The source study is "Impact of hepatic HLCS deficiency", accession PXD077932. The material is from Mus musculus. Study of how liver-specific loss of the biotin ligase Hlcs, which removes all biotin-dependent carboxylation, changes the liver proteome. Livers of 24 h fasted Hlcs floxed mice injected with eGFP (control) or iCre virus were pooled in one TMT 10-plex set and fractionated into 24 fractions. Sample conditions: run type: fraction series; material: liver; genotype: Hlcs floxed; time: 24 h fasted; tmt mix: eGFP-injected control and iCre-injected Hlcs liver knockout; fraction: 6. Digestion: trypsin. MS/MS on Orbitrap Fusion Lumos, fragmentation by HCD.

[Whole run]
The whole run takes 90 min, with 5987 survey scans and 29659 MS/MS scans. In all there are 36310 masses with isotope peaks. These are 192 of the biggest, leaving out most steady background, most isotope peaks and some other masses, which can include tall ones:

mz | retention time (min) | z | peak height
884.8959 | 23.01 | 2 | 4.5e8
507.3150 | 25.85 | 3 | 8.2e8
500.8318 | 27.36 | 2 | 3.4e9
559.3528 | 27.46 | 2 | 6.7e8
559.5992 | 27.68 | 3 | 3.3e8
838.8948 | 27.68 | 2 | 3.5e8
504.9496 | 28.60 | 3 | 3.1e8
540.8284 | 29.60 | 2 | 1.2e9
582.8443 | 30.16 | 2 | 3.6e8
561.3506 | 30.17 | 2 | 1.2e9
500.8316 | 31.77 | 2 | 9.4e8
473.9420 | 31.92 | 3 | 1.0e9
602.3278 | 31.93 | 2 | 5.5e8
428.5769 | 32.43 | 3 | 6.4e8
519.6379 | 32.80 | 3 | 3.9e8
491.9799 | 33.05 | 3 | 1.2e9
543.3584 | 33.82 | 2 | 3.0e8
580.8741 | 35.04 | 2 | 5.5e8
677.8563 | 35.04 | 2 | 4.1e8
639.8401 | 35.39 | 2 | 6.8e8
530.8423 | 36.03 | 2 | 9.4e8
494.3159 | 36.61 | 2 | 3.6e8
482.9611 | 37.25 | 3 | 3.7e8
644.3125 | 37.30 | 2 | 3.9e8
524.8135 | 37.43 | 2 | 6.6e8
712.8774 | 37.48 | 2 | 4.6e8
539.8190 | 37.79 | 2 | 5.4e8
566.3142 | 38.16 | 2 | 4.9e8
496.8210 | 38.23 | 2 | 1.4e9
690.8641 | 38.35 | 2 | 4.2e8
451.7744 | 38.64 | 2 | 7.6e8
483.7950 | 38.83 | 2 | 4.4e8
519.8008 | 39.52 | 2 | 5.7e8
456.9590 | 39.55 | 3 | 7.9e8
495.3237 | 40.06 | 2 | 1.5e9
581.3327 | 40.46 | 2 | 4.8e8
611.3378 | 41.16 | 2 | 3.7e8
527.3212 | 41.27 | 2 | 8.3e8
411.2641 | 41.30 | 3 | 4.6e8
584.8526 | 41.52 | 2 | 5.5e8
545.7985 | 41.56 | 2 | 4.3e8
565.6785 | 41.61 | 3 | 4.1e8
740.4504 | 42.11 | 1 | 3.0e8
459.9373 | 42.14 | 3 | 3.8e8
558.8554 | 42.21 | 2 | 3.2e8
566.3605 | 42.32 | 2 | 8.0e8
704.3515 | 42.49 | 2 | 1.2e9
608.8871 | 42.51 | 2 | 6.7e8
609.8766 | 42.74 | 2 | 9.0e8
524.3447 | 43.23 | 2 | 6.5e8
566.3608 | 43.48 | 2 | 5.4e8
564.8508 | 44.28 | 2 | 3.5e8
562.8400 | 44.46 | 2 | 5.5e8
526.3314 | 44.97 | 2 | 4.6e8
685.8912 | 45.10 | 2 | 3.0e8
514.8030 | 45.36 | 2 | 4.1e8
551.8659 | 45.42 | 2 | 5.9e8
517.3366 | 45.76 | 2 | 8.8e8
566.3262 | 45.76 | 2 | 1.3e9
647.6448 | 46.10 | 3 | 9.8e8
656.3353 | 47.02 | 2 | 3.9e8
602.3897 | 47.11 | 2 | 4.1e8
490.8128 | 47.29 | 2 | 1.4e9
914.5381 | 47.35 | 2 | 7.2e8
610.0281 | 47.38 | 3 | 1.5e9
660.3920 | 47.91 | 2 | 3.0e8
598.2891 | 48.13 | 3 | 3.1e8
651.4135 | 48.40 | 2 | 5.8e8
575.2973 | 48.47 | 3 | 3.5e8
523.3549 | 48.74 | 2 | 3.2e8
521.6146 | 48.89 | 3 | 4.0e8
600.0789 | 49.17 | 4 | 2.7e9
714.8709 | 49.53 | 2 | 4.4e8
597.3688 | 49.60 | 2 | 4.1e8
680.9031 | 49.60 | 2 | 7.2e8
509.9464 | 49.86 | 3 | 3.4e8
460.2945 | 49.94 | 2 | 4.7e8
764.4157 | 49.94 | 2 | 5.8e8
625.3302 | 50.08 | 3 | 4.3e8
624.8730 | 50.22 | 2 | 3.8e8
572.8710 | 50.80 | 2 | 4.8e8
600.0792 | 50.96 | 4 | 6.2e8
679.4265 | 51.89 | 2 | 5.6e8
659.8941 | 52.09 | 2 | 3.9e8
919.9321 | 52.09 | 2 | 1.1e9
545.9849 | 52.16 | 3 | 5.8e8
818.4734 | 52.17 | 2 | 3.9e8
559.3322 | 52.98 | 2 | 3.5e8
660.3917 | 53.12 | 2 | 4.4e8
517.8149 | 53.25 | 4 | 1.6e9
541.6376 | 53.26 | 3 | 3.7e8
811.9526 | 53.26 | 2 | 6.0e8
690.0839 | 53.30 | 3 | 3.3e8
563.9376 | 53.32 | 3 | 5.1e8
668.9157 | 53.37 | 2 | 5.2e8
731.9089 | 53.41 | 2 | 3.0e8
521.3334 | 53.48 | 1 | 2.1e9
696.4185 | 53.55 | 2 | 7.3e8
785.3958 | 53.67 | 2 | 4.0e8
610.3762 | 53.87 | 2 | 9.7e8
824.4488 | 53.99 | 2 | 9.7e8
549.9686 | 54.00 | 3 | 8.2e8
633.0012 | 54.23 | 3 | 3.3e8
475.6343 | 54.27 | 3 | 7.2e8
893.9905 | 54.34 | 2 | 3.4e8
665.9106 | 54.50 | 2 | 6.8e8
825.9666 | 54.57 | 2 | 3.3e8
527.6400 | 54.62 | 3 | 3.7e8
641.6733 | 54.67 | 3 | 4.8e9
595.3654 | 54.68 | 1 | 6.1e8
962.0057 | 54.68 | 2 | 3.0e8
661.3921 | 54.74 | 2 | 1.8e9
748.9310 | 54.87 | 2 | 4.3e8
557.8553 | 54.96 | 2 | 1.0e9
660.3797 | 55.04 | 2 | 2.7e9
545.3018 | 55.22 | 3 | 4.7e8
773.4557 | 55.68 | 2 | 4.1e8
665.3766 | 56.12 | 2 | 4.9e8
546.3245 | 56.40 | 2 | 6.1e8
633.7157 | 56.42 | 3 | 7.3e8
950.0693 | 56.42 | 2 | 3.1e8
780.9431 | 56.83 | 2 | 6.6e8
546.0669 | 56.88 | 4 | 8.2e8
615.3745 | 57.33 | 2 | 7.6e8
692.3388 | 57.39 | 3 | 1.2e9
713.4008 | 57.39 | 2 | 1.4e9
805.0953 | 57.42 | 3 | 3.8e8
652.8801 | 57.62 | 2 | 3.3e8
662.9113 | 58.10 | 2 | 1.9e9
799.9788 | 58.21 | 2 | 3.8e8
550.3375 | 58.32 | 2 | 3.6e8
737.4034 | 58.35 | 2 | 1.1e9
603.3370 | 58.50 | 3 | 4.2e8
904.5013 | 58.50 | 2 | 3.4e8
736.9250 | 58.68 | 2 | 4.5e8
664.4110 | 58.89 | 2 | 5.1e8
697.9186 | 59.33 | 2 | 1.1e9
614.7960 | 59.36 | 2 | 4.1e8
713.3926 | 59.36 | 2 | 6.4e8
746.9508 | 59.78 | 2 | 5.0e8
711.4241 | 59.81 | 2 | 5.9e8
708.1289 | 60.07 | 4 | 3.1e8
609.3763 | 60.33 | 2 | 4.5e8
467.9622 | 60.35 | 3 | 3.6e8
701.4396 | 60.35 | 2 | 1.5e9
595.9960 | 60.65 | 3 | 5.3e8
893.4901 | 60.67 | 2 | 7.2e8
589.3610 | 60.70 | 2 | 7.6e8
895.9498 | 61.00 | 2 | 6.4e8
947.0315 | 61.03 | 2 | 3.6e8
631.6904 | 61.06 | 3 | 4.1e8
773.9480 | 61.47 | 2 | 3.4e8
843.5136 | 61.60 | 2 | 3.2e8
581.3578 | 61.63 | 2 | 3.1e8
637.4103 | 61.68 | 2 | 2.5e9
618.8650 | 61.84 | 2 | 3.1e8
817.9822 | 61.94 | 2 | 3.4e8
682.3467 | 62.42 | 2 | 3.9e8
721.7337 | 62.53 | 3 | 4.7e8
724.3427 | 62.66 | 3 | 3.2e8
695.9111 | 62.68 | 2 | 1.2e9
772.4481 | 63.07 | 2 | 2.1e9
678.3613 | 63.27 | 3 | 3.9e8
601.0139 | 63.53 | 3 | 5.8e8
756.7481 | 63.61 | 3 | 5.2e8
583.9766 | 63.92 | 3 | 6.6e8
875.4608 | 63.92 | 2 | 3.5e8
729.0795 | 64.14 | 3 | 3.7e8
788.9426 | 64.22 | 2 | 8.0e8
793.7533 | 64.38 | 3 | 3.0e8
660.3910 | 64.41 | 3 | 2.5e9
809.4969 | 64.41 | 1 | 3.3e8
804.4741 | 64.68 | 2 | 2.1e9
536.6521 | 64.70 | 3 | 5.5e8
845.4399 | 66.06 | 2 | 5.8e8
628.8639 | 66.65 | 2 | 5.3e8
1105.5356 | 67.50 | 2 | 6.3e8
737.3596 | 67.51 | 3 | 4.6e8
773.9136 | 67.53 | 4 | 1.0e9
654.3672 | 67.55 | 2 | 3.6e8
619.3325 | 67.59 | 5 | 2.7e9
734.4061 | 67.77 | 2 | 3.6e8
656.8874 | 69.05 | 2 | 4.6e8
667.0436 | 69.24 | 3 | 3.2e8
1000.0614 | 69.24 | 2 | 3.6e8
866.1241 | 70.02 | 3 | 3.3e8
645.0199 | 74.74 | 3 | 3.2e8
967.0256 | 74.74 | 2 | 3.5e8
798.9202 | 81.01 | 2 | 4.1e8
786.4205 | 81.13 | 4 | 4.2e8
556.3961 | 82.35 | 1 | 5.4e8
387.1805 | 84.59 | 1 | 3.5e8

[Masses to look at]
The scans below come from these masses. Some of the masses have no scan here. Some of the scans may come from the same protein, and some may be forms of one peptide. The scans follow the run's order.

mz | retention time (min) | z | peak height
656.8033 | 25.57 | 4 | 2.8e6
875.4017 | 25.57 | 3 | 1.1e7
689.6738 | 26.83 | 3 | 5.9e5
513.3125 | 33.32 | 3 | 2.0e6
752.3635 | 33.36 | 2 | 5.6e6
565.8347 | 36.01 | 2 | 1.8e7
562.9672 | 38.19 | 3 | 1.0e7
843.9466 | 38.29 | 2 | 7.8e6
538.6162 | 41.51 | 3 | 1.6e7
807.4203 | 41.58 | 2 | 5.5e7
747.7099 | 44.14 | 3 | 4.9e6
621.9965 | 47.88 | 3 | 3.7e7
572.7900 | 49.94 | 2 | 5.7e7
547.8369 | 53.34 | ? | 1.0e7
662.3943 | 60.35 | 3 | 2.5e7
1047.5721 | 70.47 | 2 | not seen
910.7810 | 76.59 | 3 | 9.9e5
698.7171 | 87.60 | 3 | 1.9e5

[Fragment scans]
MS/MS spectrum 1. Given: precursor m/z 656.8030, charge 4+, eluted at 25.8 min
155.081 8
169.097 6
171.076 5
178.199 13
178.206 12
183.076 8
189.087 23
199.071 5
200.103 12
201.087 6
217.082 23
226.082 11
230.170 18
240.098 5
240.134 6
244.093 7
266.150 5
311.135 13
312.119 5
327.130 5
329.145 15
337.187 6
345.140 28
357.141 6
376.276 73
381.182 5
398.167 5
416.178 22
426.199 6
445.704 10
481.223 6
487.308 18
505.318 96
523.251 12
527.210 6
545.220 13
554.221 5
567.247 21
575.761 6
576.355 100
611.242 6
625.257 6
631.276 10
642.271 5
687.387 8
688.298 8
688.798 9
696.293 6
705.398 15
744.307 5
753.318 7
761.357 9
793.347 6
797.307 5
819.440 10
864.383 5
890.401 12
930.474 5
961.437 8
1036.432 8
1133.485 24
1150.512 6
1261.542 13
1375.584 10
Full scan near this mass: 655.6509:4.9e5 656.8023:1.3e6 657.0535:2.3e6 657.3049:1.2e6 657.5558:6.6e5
Rank 1: SEQAEPPAAADTHEAGDQNEAEK(+229.16) (very high)
Identified fragments:
internal-PA	169.10
internal-AE-H2O	183.08
a(2)	189.09
b(2)-H2O	199.07
internal-QA	200.10
internal-AE	201.09
b(2)	217.08
whole tag	230.17
internal-PAA	240.13
internal-DQ	244.09
internal-PPA	266.15
internal-EQA-H2O	311.14
b(3)-H2O	327.13
internal-EQA	329.15
internal-PPAA	337.19
b(3)	345.14
y(1)	376.28
b(4)-H2O	398.17
b(4)	416.18
internal-QAEP	426.20
y(2)-H2O	487.31
y(2)	505.32
y(7)-NH3²⁺	523.25
b(5)-H2O	527.21
b(5)	545.22
y(3)	576.36
b(6)	642.27
y(4)-H2O	687.39
y(4)	705.40
y(5)	819.44
y(6)-NH3	930.47

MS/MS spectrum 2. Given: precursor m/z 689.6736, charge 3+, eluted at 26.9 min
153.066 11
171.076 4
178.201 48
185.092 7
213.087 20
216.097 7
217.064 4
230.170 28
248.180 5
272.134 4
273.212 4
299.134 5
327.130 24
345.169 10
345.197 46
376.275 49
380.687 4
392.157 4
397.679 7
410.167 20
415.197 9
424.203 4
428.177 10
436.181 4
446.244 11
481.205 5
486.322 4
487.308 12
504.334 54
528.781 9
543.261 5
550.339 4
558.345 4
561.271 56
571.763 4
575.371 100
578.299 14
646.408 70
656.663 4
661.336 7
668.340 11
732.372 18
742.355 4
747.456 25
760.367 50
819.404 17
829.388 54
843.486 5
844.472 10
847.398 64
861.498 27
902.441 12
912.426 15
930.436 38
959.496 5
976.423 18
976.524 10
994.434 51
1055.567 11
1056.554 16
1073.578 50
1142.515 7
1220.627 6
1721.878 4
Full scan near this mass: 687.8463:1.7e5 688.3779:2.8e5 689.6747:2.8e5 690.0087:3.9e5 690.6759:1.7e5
Rank 1: (+229.16)-N(+0.98)TDQASM(+15.99)PDNTAAQK(+229.16) (very high)
Identified fragments:
internal-PD-CO	185.09
internal-PD	213.09
internal-NT	216.10
whole tag	230.17
internal-PDN	327.13
b(1)	345.20
y(1)	376.28
internal-PDNT	428.18
b(2)	446.24
y(2)-H2O	486.32
y(2)-NH3	487.31
y(2)	504.33
y(8)-NH3²⁺	528.78
b(3)-H2O	543.26
y(3)-NH3	558.35
b(3)	561.27
y(3)	575.37
y(4)	646.41
parent-CH4SO³⁺	668.34
a(5)	732.37
b(5)-H2O	742.36
y(5)	747.46
b(5)	760.37
a(6)	819.40
b(6)-H2O	829.39
y(6)-H2O	843.49
y(6)-NH3	844.47
b(6)	847.40
y(6)	861.50
b(7)-CH4SO	930.44
y(7)-NH3	959.50
b(7)-H2O	976.42
y(7)	976.52
b(7)	994.43
y(8)-H2O	1055.57
y(8)-NH3	1056.55
y(8)	1073.58
b(9)-CH4SO	1142.52

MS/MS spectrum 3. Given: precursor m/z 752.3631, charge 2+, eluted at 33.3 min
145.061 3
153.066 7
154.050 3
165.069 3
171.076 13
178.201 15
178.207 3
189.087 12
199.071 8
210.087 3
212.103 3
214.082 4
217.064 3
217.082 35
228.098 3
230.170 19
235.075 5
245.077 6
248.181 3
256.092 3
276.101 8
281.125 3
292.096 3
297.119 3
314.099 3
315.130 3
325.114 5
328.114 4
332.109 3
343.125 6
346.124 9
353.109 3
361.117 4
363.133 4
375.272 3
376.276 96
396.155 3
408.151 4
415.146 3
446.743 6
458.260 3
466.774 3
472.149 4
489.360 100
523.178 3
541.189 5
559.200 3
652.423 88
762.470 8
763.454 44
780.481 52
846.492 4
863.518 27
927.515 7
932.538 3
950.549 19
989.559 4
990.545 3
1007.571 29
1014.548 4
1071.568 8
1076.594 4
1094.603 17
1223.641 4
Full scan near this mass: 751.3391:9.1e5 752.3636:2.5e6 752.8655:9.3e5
Rank 1: TDESGSM(+15.99)QYLK(+229.16) (very high)
Identified fragments:
internal-SG	145.06
a(2)	189.09
b(2)-H2O	199.07
internal-SM(+15.99)-H2O	217.06
b(2)	217.08
whole tag	230.17
internal-SM(+15.99)	235.08
internal-DE	245.08
internal-M(+15.99)Q	276.10
internal-GSM(+15.99)	292.10
internal-DES-H2O	314.10
b(3)-H2O	328.11
internal-DES	332.11
b(3)	346.12
internal-SM(+15.99)Q	363.13
y(1)	376.28
b(4)-H2O	415.15
y(2)	489.36
b(6)-H2O	559.20
y(3)	652.42
y(4)-H2O	762.47
y(4)-NH3	763.45
y(4)	780.48
y(5)-CH4SO	863.52
y(5)	927.52
y(6)-CH4SO	950.55
y(7)-CH4SO	1007.57
y(6)	1014.55
y(7)	1071.57
y(8)-CH4SO	1094.60
y(9)-CH4SO	1223.64

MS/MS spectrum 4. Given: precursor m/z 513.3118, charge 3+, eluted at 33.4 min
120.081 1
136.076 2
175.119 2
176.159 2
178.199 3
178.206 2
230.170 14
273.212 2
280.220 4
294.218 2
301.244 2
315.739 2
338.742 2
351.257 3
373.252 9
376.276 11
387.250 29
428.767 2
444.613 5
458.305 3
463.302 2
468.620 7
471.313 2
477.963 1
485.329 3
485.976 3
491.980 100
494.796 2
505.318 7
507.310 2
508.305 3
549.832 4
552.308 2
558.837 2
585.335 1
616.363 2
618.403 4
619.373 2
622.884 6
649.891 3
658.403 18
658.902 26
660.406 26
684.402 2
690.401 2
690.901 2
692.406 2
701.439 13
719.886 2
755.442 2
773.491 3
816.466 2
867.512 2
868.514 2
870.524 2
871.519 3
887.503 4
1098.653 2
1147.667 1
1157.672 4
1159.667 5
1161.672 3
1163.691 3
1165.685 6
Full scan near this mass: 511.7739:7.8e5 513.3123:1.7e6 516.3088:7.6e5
Rank 1: (+229.16)-K(+229.16)ADM(+15.99)LEK(+229.16) (high)
Identified fragments:
whole tag	230.17
b(1)²⁺	294.22
y(1)	376.28
b(3)²⁺	387.25
parent-CH4SO³⁺	491.98
y(2)	505.32
parent-H2O³⁺	507.31
b(5)-H2O²⁺	508.31
y(3)	618.40
y(4)-CH4SO	701.44
b(3)	773.49
y(5)-CH4SO	816.47
y(6)-CH4SO	887.50
b(6)-CH4SO	1098.65

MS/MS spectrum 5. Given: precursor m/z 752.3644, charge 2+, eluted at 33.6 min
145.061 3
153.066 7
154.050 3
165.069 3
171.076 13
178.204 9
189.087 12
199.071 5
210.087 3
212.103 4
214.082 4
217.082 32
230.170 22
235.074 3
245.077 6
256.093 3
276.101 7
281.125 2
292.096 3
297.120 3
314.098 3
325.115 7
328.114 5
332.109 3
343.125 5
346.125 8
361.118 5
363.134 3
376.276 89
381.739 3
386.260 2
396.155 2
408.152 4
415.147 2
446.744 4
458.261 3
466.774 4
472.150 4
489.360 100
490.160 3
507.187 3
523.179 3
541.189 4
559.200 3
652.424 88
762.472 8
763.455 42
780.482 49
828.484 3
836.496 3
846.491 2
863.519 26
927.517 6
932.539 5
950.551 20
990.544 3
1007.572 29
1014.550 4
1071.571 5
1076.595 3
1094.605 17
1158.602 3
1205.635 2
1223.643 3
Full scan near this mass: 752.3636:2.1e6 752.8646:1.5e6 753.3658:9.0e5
The same precursor as scan 3 and at about the same time. Recurring here: that scan's b(3), y(1), y(2), y(3), y(4), y(5), y(6) and y(7).
Rank 1: TDESGSM(+15.99)QYLK(+229.16) (very high)
Identified fragments:
internal-SG	145.06
a(2)	189.09
b(2)-H2O	199.07
b(2)	217.08
whole tag	230.17
internal-SM(+15.99)	235.07
internal-DE	245.08
internal-M(+15.99)Q	276.10
internal-GSM(+15.99)	292.10
internal-DES-H2O	314.10
b(3)-H2O	328.11
internal-DES	332.11
b(3)	346.13
internal-SM(+15.99)Q	363.13
y(1)	376.28
b(4)-H2O	415.15
y(2)	489.36
b(6)-H2O	559.20
y(3)	652.42
y(4)-H2O	762.47
y(4)-NH3	763.46
y(4)	780.48
y(5)-CH4SO	863.52
y(5)	927.52
y(6)-CH4SO	950.55
y(7)-CH4SO	1007.57
y(6)	1014.55
y(7)	1071.57
y(8)-CH4SO	1094.61
y(8)	1158.60
y(9)-CH4SO	1223.64

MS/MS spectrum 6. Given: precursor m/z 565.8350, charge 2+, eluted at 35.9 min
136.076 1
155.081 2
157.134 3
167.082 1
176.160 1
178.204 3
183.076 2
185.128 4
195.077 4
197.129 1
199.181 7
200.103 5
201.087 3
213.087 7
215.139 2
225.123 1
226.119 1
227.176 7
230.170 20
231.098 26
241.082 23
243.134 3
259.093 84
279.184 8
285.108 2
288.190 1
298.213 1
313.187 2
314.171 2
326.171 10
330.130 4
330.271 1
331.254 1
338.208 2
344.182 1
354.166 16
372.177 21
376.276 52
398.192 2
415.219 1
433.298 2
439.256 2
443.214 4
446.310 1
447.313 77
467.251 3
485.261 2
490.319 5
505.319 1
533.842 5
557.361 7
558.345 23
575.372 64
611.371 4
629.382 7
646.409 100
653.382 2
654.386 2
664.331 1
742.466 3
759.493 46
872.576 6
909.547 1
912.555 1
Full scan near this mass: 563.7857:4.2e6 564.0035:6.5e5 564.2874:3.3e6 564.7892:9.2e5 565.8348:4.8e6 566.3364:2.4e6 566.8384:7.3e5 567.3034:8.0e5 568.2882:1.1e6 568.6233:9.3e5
Rank 1: EEILAQAK(+229.16) (very high)
Identified fragments:
internal-LA-CO	157.13
internal-LA	185.13
internal-IL-CO	199.18
internal-AQ	200.10
internal-EI-CO	215.14
internal-EI-H2O	225.12
internal-IL	227.18
whole tag	230.17
a(2)	231.10
b(2)-H2O	241.08
internal-EI	243.13
b(2)	259.09
internal-ILA	298.21
internal-LAQ	313.19
a(3)	344.18
b(3)-H2O	354.17
b(3)	372.18
y(1)	376.28
y(2)	447.31
b(4)-H2O	467.25
b(4)	485.26
y(3)-H2O	557.36
y(3)-NH3	558.35
y(3)	575.37
y(4)-NH3	629.38
y(4)	646.41
y(5)-NH3	742.47
y(5)	759.49
y(6)	872.58

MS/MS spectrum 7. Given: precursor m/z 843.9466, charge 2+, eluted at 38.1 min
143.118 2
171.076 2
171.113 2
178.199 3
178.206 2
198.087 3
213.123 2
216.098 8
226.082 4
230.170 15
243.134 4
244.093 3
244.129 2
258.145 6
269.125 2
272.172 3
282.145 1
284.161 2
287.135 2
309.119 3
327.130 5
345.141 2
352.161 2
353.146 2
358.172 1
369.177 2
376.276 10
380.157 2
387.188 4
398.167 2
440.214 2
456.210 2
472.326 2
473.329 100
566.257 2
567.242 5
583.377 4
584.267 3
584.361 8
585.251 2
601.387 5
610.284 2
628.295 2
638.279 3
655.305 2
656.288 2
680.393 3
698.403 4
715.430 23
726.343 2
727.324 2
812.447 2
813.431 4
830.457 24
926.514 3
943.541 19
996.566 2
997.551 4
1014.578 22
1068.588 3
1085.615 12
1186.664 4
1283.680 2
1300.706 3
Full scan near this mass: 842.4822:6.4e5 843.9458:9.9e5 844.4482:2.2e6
Rank 1: SGLENTAALDNQPK(+229.16) (very high)
Identified fragments:
internal-GL-CO	143.12
internal-GL	171.11
internal-NT-H2O	198.09
internal-NT	216.10
internal-EN-H2O	226.08
whole tag	230.17
internal-LE	243.13
internal-EN	244.09
internal-TAA	244.13
b(3)	258.15
internal-NTA-H2O	269.13
internal-NTA	287.14
internal-ENT-H2O	327.13
internal-ENT	345.14
internal-NTAA	358.17
b(4)-H2O	369.18
y(1)	376.28
b(4)	387.19
y(2)	473.33
y(3)-H2O	583.38
b(6)-H2O	584.27
y(3)-NH3	584.36
b(6)-NH3	585.25
y(3)	601.39
b(7)-H2O	655.31
b(7)-NH3	656.29
y(4)-NH3	698.40
y(4)	715.43
b(8)-H2O	726.34
b(8)-NH3	727.32
y(5)-H2O	812.45
y(5)-NH3	813.43
y(5)	830.46
y(6)-NH3	926.51
y(6)	943.54
y(7)-H2O	996.57
y(7)-NH3	997.55
y(7)	1014.58
y(8)-NH3	1068.59
y(8)	1085.62
y(9)	1186.66
y(10)-NH3	1283.68
y(10)	1300.71

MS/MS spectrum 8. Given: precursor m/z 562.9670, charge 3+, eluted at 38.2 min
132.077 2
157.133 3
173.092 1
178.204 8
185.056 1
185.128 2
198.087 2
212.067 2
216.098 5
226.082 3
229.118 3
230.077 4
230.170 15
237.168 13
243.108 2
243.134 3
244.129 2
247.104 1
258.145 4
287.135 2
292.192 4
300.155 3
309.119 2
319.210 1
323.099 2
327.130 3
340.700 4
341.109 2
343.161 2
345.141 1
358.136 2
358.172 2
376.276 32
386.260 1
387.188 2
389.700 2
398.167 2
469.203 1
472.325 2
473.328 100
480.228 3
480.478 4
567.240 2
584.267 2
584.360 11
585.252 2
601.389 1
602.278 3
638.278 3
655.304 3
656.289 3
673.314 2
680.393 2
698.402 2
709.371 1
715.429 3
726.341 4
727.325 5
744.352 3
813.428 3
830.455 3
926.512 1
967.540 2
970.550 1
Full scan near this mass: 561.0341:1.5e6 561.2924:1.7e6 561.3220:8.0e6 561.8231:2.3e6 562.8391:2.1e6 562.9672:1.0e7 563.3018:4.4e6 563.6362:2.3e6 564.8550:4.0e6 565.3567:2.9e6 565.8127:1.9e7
Same neutral mass as scan 7, at another charge and at about the same time. Shared peaks include scan 7's b(3), b(4), y(1), y(2), y(3), y(4) and y(5).
Rank 1: SGLENTAALDNQPK(+229.16) (very high)
Identified fragments:
internal-AL-CO	157.13
internal-TA	173.09
internal-AL	185.13
internal-NT-H2O	198.09
internal-NT	216.10
internal-LD	229.12
internal-DN	230.08
whole tag	230.17
y(2)²⁺	237.17
internal-NQ	243.11
internal-LE	243.13
internal-TAA	244.13
b(3)	258.15
internal-NTA	287.14
internal-GLE	300.16
internal-ENT-H2O	327.13
internal-LDN	343.16
internal-ENT	345.14
internal-DNQ	358.14
internal-NTAA	358.17
y(1)	376.28
b(4)	387.19
y(2)	473.33
b(6)-H2O	584.27
y(3)-NH3	584.36
b(6)-NH3	585.25
y(3)	601.39
b(6)	602.28
b(7)-H2O	655.30
b(7)-NH3	656.29
b(7)	673.31
y(4)-NH3	698.40
y(4)	715.43
b(8)-H2O	726.34
b(8)-NH3	727.33
b(8)	744.35
y(5)-NH3	813.43
y(5)	830.46
y(6)-NH3	926.51

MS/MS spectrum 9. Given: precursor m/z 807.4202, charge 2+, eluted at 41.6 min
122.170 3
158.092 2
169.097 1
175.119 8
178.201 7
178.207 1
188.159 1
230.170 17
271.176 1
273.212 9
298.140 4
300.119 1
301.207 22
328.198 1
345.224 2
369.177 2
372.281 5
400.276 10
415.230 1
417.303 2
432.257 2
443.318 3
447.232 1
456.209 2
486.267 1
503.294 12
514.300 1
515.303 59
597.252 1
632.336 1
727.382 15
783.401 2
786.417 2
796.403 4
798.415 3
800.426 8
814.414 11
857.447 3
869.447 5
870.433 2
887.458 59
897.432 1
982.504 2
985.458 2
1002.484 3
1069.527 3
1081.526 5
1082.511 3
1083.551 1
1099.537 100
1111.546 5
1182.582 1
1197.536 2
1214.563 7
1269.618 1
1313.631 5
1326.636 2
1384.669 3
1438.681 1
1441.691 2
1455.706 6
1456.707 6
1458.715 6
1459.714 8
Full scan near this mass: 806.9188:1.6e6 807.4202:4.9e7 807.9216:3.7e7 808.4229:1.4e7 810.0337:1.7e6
Rank 1: (+229.16)-AVDPDSPAEASGLR (very high)
Identified fragments:
y(1)-NH3	158.09
internal-PA	169.10
y(1)	175.12
whole tag	230.17
y(2)-NH3	271.18
a(1)	273.21
internal-PAE	298.14
internal-PDS	300.12
b(1)	301.21
y(3)-NH3	328.20
y(3)	345.22
internal-PAEA	369.18
a(2)	372.28
b(2)	400.28
y(4)-NH3	415.23
y(4)	432.26
internal-PAEAS	456.21
y(5)-NH3	486.27
y(5)	503.29
b(3)	515.30
internal-PDSPAE	597.25
y(6)	632.34
b(5)	727.38
y(8)-NH3	783.40
a(6)	786.42
b(6)-H2O	796.40
parent-H2O²⁺	798.42
y(8)	800.43
b(6)	814.41
y(9)-H2O	869.45
y(9)-NH3	870.43
y(9)	887.46
b(8)	982.50
y(10)-NH3	985.46
y(10)	1002.48
y(11)-H2O	1081.53
y(11)-NH3	1082.51
a(9)	1083.55
y(11)	1099.54
b(9)	1111.55
b(10)	1182.58
y(12)-NH3	1197.54
y(12)	1214.56
b(11)	1269.62
y(13)	1313.63
b(12)	1326.64

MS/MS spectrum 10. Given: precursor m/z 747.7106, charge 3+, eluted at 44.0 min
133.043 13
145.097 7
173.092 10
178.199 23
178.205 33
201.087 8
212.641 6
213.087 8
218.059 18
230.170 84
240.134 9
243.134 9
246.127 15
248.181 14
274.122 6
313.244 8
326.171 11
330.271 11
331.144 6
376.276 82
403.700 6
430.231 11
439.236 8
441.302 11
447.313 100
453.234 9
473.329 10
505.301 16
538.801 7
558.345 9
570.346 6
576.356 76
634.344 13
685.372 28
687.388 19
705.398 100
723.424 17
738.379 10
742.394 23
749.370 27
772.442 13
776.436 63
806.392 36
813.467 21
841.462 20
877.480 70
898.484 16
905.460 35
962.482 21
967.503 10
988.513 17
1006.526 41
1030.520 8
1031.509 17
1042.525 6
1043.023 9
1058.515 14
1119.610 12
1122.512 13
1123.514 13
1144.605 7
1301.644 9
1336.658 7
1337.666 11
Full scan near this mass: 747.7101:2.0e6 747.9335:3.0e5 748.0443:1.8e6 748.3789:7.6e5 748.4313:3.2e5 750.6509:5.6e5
Rank 1: K(+229.16)M(+15.99)EDGVGC(+57.02)LETAEEAK(+229.16) (very high)
Identified fragments:
C(cam) immonium	133.04
internal-TA-CO	145.10
internal-TA	173.09
internal-AE	201.09
internal-GC(+57.02)	218.06
whole tag	230.17
internal-LE	243.13
internal-C(+57.02)L-CO	246.13
internal-C(+57.02)L	274.12
a(1)	330.27
internal-GC(+57.02)L	331.14
y(1)	376.28
b(5)²⁺	403.70
b(2)-CH4SO	441.30
y(2)	447.31
b(6)²⁺	453.23
b(2)	505.30
y(3)-H2O	558.35
b(3)-CH4SO	570.35
y(3)	576.36
b(3)	634.34
b(4)-CH4SO	685.37
y(4)-H2O	687.39
y(4)	705.40
b(5)-CH4SO	742.39
b(4)	749.37
y(5)	776.44
b(5)	806.39
b(6)-CH4SO	841.46
y(6)	877.48
b(7)-CH4SO	898.48
b(6)	905.46
b(7)	962.48
y(7)-H2O	988.51
y(7)	1006.53
b(8)-CH4SO	1058.52
y(8)	1119.61
b(8)	1122.51
b(8)+i	1123.51
y(10)	1336.66
y(10)+i	1337.67

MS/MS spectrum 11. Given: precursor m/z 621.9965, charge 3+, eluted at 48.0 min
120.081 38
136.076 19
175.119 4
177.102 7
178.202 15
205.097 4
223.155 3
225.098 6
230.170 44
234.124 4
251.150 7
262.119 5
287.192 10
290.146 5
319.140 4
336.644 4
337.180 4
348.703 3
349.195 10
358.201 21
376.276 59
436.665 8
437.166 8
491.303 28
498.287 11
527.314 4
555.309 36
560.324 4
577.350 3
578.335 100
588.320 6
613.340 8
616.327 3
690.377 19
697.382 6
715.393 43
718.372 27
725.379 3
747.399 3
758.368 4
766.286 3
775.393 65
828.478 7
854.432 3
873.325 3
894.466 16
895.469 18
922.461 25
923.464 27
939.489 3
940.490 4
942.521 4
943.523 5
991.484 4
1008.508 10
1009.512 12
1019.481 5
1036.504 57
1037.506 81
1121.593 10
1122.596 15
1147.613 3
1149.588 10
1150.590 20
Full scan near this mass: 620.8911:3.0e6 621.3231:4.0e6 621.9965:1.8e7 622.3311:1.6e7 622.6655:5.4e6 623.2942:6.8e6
Rank 1: (+229.16)-GPNGYGFNLHSDK(+229.16) (very high)
Identified fragments:
F immonium	120.08
Y immonium	136.08
internal-GF-CO	177.10
internal-GF	205.10
internal-LH-CO	223.16
internal-HS	225.10
whole tag	230.17
internal-FN-CO	234.12
internal-LH	251.15
internal-FN	262.12
b(1)	287.19
internal-GFN	319.14
y(4)-H2O²⁺	349.20
y(4)²⁺	358.20
y(1)	376.28
y(2)	491.30
b(3)	498.29
a(4)	527.31
b(4)	555.31
y(3)-H2O	560.32
y(3)	578.34
parent-NH3³⁺	616.33
a(5)	690.38
y(4)-H2O	697.38
y(4)	715.39
b(5)	718.37
a(6)	747.40
b(6)-NH3	758.37
b(6)	775.39
y(5)	828.48
a(7)	894.47
a(7)+i	895.47
b(7)	922.46
b(7)+i	923.46
y(6)	942.52
y(6)+i	943.52
a(8)	1008.51
a(8)+i	1009.51
b(8)-NH3	1019.48
b(8)	1036.50
a(9)	1121.59
b(9)	1149.59

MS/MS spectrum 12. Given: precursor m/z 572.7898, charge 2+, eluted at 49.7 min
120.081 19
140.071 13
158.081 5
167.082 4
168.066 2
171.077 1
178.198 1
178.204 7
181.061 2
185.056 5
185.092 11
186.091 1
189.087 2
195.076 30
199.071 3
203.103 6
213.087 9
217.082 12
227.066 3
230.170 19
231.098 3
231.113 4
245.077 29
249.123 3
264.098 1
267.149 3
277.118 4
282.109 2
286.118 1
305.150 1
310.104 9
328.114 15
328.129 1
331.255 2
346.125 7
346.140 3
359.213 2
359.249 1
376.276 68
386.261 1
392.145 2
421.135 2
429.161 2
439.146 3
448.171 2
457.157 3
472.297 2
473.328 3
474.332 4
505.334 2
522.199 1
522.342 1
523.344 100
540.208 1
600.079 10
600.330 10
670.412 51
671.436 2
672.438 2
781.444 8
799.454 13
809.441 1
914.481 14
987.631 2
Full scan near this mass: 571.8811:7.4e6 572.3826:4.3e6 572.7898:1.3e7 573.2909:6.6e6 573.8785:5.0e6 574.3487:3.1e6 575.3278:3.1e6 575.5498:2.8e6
Rank 1: ETDEFFK(+229.16) (very high)
Identified fragments:
F immonium	120.08
internal-TD-CO	189.09
internal-TD-H2O	199.07
a(2)	203.10
b(2)-H2O	213.09
internal-TD	217.08
internal-DE-H2O	227.07
whole tag	230.17
b(2)	231.10
internal-DE	245.08
internal-EF-CO	249.12
internal-EF	277.12
b(3)-H2O	328.11
b(3)	346.13
y(1)-NH3	359.25
y(1)	376.28
internal-DEF	392.15
b(4)-H2O	457.16
y(2)-H2O	505.33
y(2)	523.34
y(3)	670.41
y(4)-H2O	781.44
y(4)	799.45
y(5)	914.48

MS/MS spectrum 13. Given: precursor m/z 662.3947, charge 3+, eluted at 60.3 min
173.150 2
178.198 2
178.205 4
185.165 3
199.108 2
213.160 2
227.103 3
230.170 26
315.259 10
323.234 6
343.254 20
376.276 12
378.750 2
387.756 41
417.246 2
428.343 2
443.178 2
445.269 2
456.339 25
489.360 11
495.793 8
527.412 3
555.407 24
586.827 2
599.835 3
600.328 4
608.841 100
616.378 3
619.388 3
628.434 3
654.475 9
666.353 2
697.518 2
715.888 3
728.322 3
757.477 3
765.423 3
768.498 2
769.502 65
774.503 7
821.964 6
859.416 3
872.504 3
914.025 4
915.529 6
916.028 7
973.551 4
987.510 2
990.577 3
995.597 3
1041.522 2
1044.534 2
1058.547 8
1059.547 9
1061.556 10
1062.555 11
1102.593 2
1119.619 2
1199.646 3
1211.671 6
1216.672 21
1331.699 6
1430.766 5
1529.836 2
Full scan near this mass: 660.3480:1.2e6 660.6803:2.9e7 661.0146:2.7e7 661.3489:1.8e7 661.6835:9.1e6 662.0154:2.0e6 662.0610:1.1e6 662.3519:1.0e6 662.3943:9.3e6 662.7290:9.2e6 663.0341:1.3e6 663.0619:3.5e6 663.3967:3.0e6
Rank 1: (+229.16)-LLVVDPETDERLK(+229.16) (very high)
Identified fragments:
internal-LV-CO	185.17
internal-PE-CO	199.11
internal-LV	213.16
internal-PE	227.10
whole tag	230.17
a(1)	315.26
y(3)²⁺	323.23
b(1)	343.25
y(1)	376.28
y(4)-H2O²⁺	378.75
y(4)²⁺	387.76
a(2)	428.34
internal-DPET	443.18
y(5)²⁺	445.27
b(2)	456.34
y(2)	489.36
y(6)²⁺	495.79
a(3)	527.41
b(3)	555.41
y(8)-H2O²⁺	599.84
y(8)-NH3²⁺	600.33
y(8)²⁺	608.84
y(3)-NH3	628.43
b(4)	654.48
y(9)²⁺	666.35
y(10)²⁺	715.89
internal-PETDER	728.32
y(4)-NH3	757.48
y(11)²⁺	765.42
b(5)	769.50
y(4)	774.50
y(12)²⁺	821.96
y(5)-NH3	872.50
y(6)-NH3	973.55
y(6)	990.58
b(7)	995.60
y(7)-NH3	1102.59
y(7)	1119.62
y(8)-NH3	1199.65
b(9)	1211.67
y(8)	1216.67
y(9)	1331.70
y(10)	1430.77
y(11)	1529.84

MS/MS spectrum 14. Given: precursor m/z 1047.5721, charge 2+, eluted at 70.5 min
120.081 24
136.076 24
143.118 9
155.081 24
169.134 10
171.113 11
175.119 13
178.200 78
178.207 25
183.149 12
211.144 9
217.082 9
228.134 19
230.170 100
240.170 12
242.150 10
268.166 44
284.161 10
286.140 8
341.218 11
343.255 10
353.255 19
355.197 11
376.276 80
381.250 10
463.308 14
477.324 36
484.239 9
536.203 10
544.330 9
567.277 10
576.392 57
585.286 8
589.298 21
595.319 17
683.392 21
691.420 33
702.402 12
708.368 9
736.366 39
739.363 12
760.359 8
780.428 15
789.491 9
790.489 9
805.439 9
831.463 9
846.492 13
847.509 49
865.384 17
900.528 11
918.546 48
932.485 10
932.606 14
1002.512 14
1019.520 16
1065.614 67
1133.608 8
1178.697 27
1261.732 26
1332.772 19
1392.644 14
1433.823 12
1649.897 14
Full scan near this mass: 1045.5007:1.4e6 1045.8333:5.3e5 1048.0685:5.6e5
Rank 1: LPGISETAM(+15.99)IFAGVDVTK(+229.16) (very high)
Identified fragments:
F immonium	120.08
a(2)	183.15
b(2)	211.14
internal-AGV	228.13
whole tag	230.17
a(3)	240.17
b(3)	268.17
a(4)	353.26
internal-PGIS	355.20
y(1)	376.28
b(4)	381.25
y(2)	477.32
internal-PGISE	484.24
y(3)	576.39
internal-PGISET	585.29
y(4)	691.42
y(5)	790.49
y(6)	847.51
y(7)-H2O	900.53
y(7)	918.55
y(8)	1065.61
y(9)	1178.70
y(10)-CH4SO	1261.73
y(11)-CH4SO	1332.77
y(12)-CH4SO	1433.82
y(14)-CH4SO	1649.90

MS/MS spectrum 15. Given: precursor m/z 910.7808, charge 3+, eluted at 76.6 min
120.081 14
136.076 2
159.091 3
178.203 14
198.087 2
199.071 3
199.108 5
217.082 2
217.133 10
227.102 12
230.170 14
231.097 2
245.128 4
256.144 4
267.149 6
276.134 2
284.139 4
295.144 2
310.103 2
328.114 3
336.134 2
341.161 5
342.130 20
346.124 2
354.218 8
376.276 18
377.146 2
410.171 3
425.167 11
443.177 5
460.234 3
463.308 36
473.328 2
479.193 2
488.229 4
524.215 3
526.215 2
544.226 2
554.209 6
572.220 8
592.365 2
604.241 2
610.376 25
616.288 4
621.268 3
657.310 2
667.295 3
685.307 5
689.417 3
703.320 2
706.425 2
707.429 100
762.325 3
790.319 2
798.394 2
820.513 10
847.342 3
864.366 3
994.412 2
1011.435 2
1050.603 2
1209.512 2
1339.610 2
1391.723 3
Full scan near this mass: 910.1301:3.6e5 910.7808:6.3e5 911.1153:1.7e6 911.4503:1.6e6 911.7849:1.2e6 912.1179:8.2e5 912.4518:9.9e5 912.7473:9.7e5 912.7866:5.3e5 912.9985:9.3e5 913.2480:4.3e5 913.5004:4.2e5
Rank 1: FFDNPWGFQSLPEDTELPFSK(+229.16) (very high)
Identified fragments:
F immonium	120.08
W immonium	159.09
internal-DT-H2O	199.07
internal-PE-CO	199.11
internal-DT	217.08
internal-PF-CO	217.13
internal-PE	227.10
whole tag	230.17
internal-TE	231.10
internal-PF	245.13
internal-PW-CO	256.14
a(2)	267.15
internal-FQ	276.13
internal-PW	284.14
b(2)	295.14
internal-EDT-H2O	328.11
internal-PWG	341.16
internal-PED	342.13
internal-EDT	346.12
y(4)²⁺	354.22
y(1)	376.28
internal-FDN	377.15
b(3)	410.17
internal-PEDT	443.18
y(2)	463.31
internal-PWGF	488.23
b(4)	524.22
internal-PEDTE	572.22
y(3)-H2O	592.37
b(5)-NH3	604.24
y(3)	610.38
internal-PWGFQ	616.29
b(5)	621.27
internal-PEDTEL	685.31
y(4)-H2O	689.42
internal-PWGFQS	703.32
y(4)	707.43
b(6)-NH3	790.32
y(5)	820.51
b(7)-NH3	847.34
b(7)	864.37
b(8)-NH3	994.41
b(8)	1011.44
y(7)	1050.60
b(11)	1339.61
y(10)	1391.72

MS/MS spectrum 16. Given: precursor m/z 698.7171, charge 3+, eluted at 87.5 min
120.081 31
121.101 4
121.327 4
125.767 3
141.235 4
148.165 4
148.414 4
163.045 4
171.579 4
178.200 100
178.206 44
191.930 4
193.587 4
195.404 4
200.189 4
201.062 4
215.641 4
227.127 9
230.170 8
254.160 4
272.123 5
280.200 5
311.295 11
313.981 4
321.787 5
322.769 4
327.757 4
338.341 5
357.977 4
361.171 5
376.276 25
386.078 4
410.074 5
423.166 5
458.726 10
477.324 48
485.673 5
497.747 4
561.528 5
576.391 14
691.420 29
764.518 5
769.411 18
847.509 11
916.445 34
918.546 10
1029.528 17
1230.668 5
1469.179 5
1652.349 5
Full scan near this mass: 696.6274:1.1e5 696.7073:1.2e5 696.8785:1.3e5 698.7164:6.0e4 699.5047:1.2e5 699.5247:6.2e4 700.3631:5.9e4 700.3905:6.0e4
Same neutral mass as scan 14, in a different charge state, but 17 min later. Shared peaks include that scan's y(1), y(2), y(3), y(4), y(6) and y(7).
Rank 1: LPGISETAM(+15.99)IFAGVDVTK(+229.16) (very high)
Identified fragments:
F immonium	120.08
whole tag	230.17
internal-GVD	272.12
y(1)	376.28
y(2)	477.32
y(3)	576.39
y(4)	691.42
b(8)	769.41
y(6)	847.51
b(9)	916.45
y(7)	918.55
b(10)	1029.53

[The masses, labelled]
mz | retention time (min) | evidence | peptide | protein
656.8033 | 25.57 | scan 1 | SEQAEPPAAADTHEAGDQNEAEK(+229.16) | Nherf1
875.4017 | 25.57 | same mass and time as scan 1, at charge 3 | SEQAEPPAAADTHEAGDQNEAEK(+229.16) | Nherf1
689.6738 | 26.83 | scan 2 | (+229.16)-N(+0.98)TDQASM(+15.99)PDNTAAQK(+229.16) | Myh9 (or a close relative)
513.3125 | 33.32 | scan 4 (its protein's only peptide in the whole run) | (+229.16)-K(+229.16)ADM(+15.99)LEK(+229.16) | Stk38 (or a close relative) (rests on one peptide)
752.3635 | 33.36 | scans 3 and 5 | TDESGSM(+15.99)QYLK(+229.16) | Mia2
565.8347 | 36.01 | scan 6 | EEILAQAK(+229.16) | Myh9
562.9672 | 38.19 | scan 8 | SGLENTAALDNQPK(+229.16) | Mia2
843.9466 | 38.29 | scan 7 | SGLENTAALDNQPK(+229.16) | Mia2
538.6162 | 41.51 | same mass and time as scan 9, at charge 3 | (+229.16)-AVDPDSPAEASGLR | Nherf1
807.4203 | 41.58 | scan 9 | (+229.16)-AVDPDSPAEASGLR | Nherf1
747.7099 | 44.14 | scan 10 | K(+229.16)M(+15.99)EDGVGC(+57.02)LETAEEAK(+229.16) | Myh9
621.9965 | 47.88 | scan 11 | (+229.16)-GPNGYGFNLHSDK(+229.16) | Nherf1
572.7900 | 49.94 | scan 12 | ETDEFFK(+229.16) | Nherf1
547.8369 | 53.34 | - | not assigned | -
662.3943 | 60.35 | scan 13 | (+229.16)-LLVVDPETDERLK(+229.16) | Nherf1
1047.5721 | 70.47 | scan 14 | LPGISETAM(+15.99)IFAGVDVTK(+229.16) | Sdha
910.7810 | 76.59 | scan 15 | FFDNPWGFQSLPEDTELPFSK(+229.16) | Mia2
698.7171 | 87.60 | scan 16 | LPGISETAM(+15.99)IFAGVDVTK(+229.16) | Sdha

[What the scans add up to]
- Scans 1, 9, 11, 12 and 13: 5 peptides of Na(+)/H(+) exchange regulatory cofactor NHE-RF1 (Nherf1, P70441). These scans cover residues 88-100, 117-139, 155-167, 176-189 and 229-235 of its 355 residues.
- Scans 2, 6 and 10: 3 peptides of Myosin-9 (Myh9, Q8VDD5). These scans cover residues 359-373, 1372-1387 and 1662-1669 of its 1960 residues. 1 of the peptides could also come from a close relative.
- Scans 3, 5, 7, 8 and 15: 3 peptides of Melanoma inhibitory activity protein 2 (Mia2, Q91ZV0). These scans cover residues 444-454, 456-476 and 892-905 of its 1396 residues.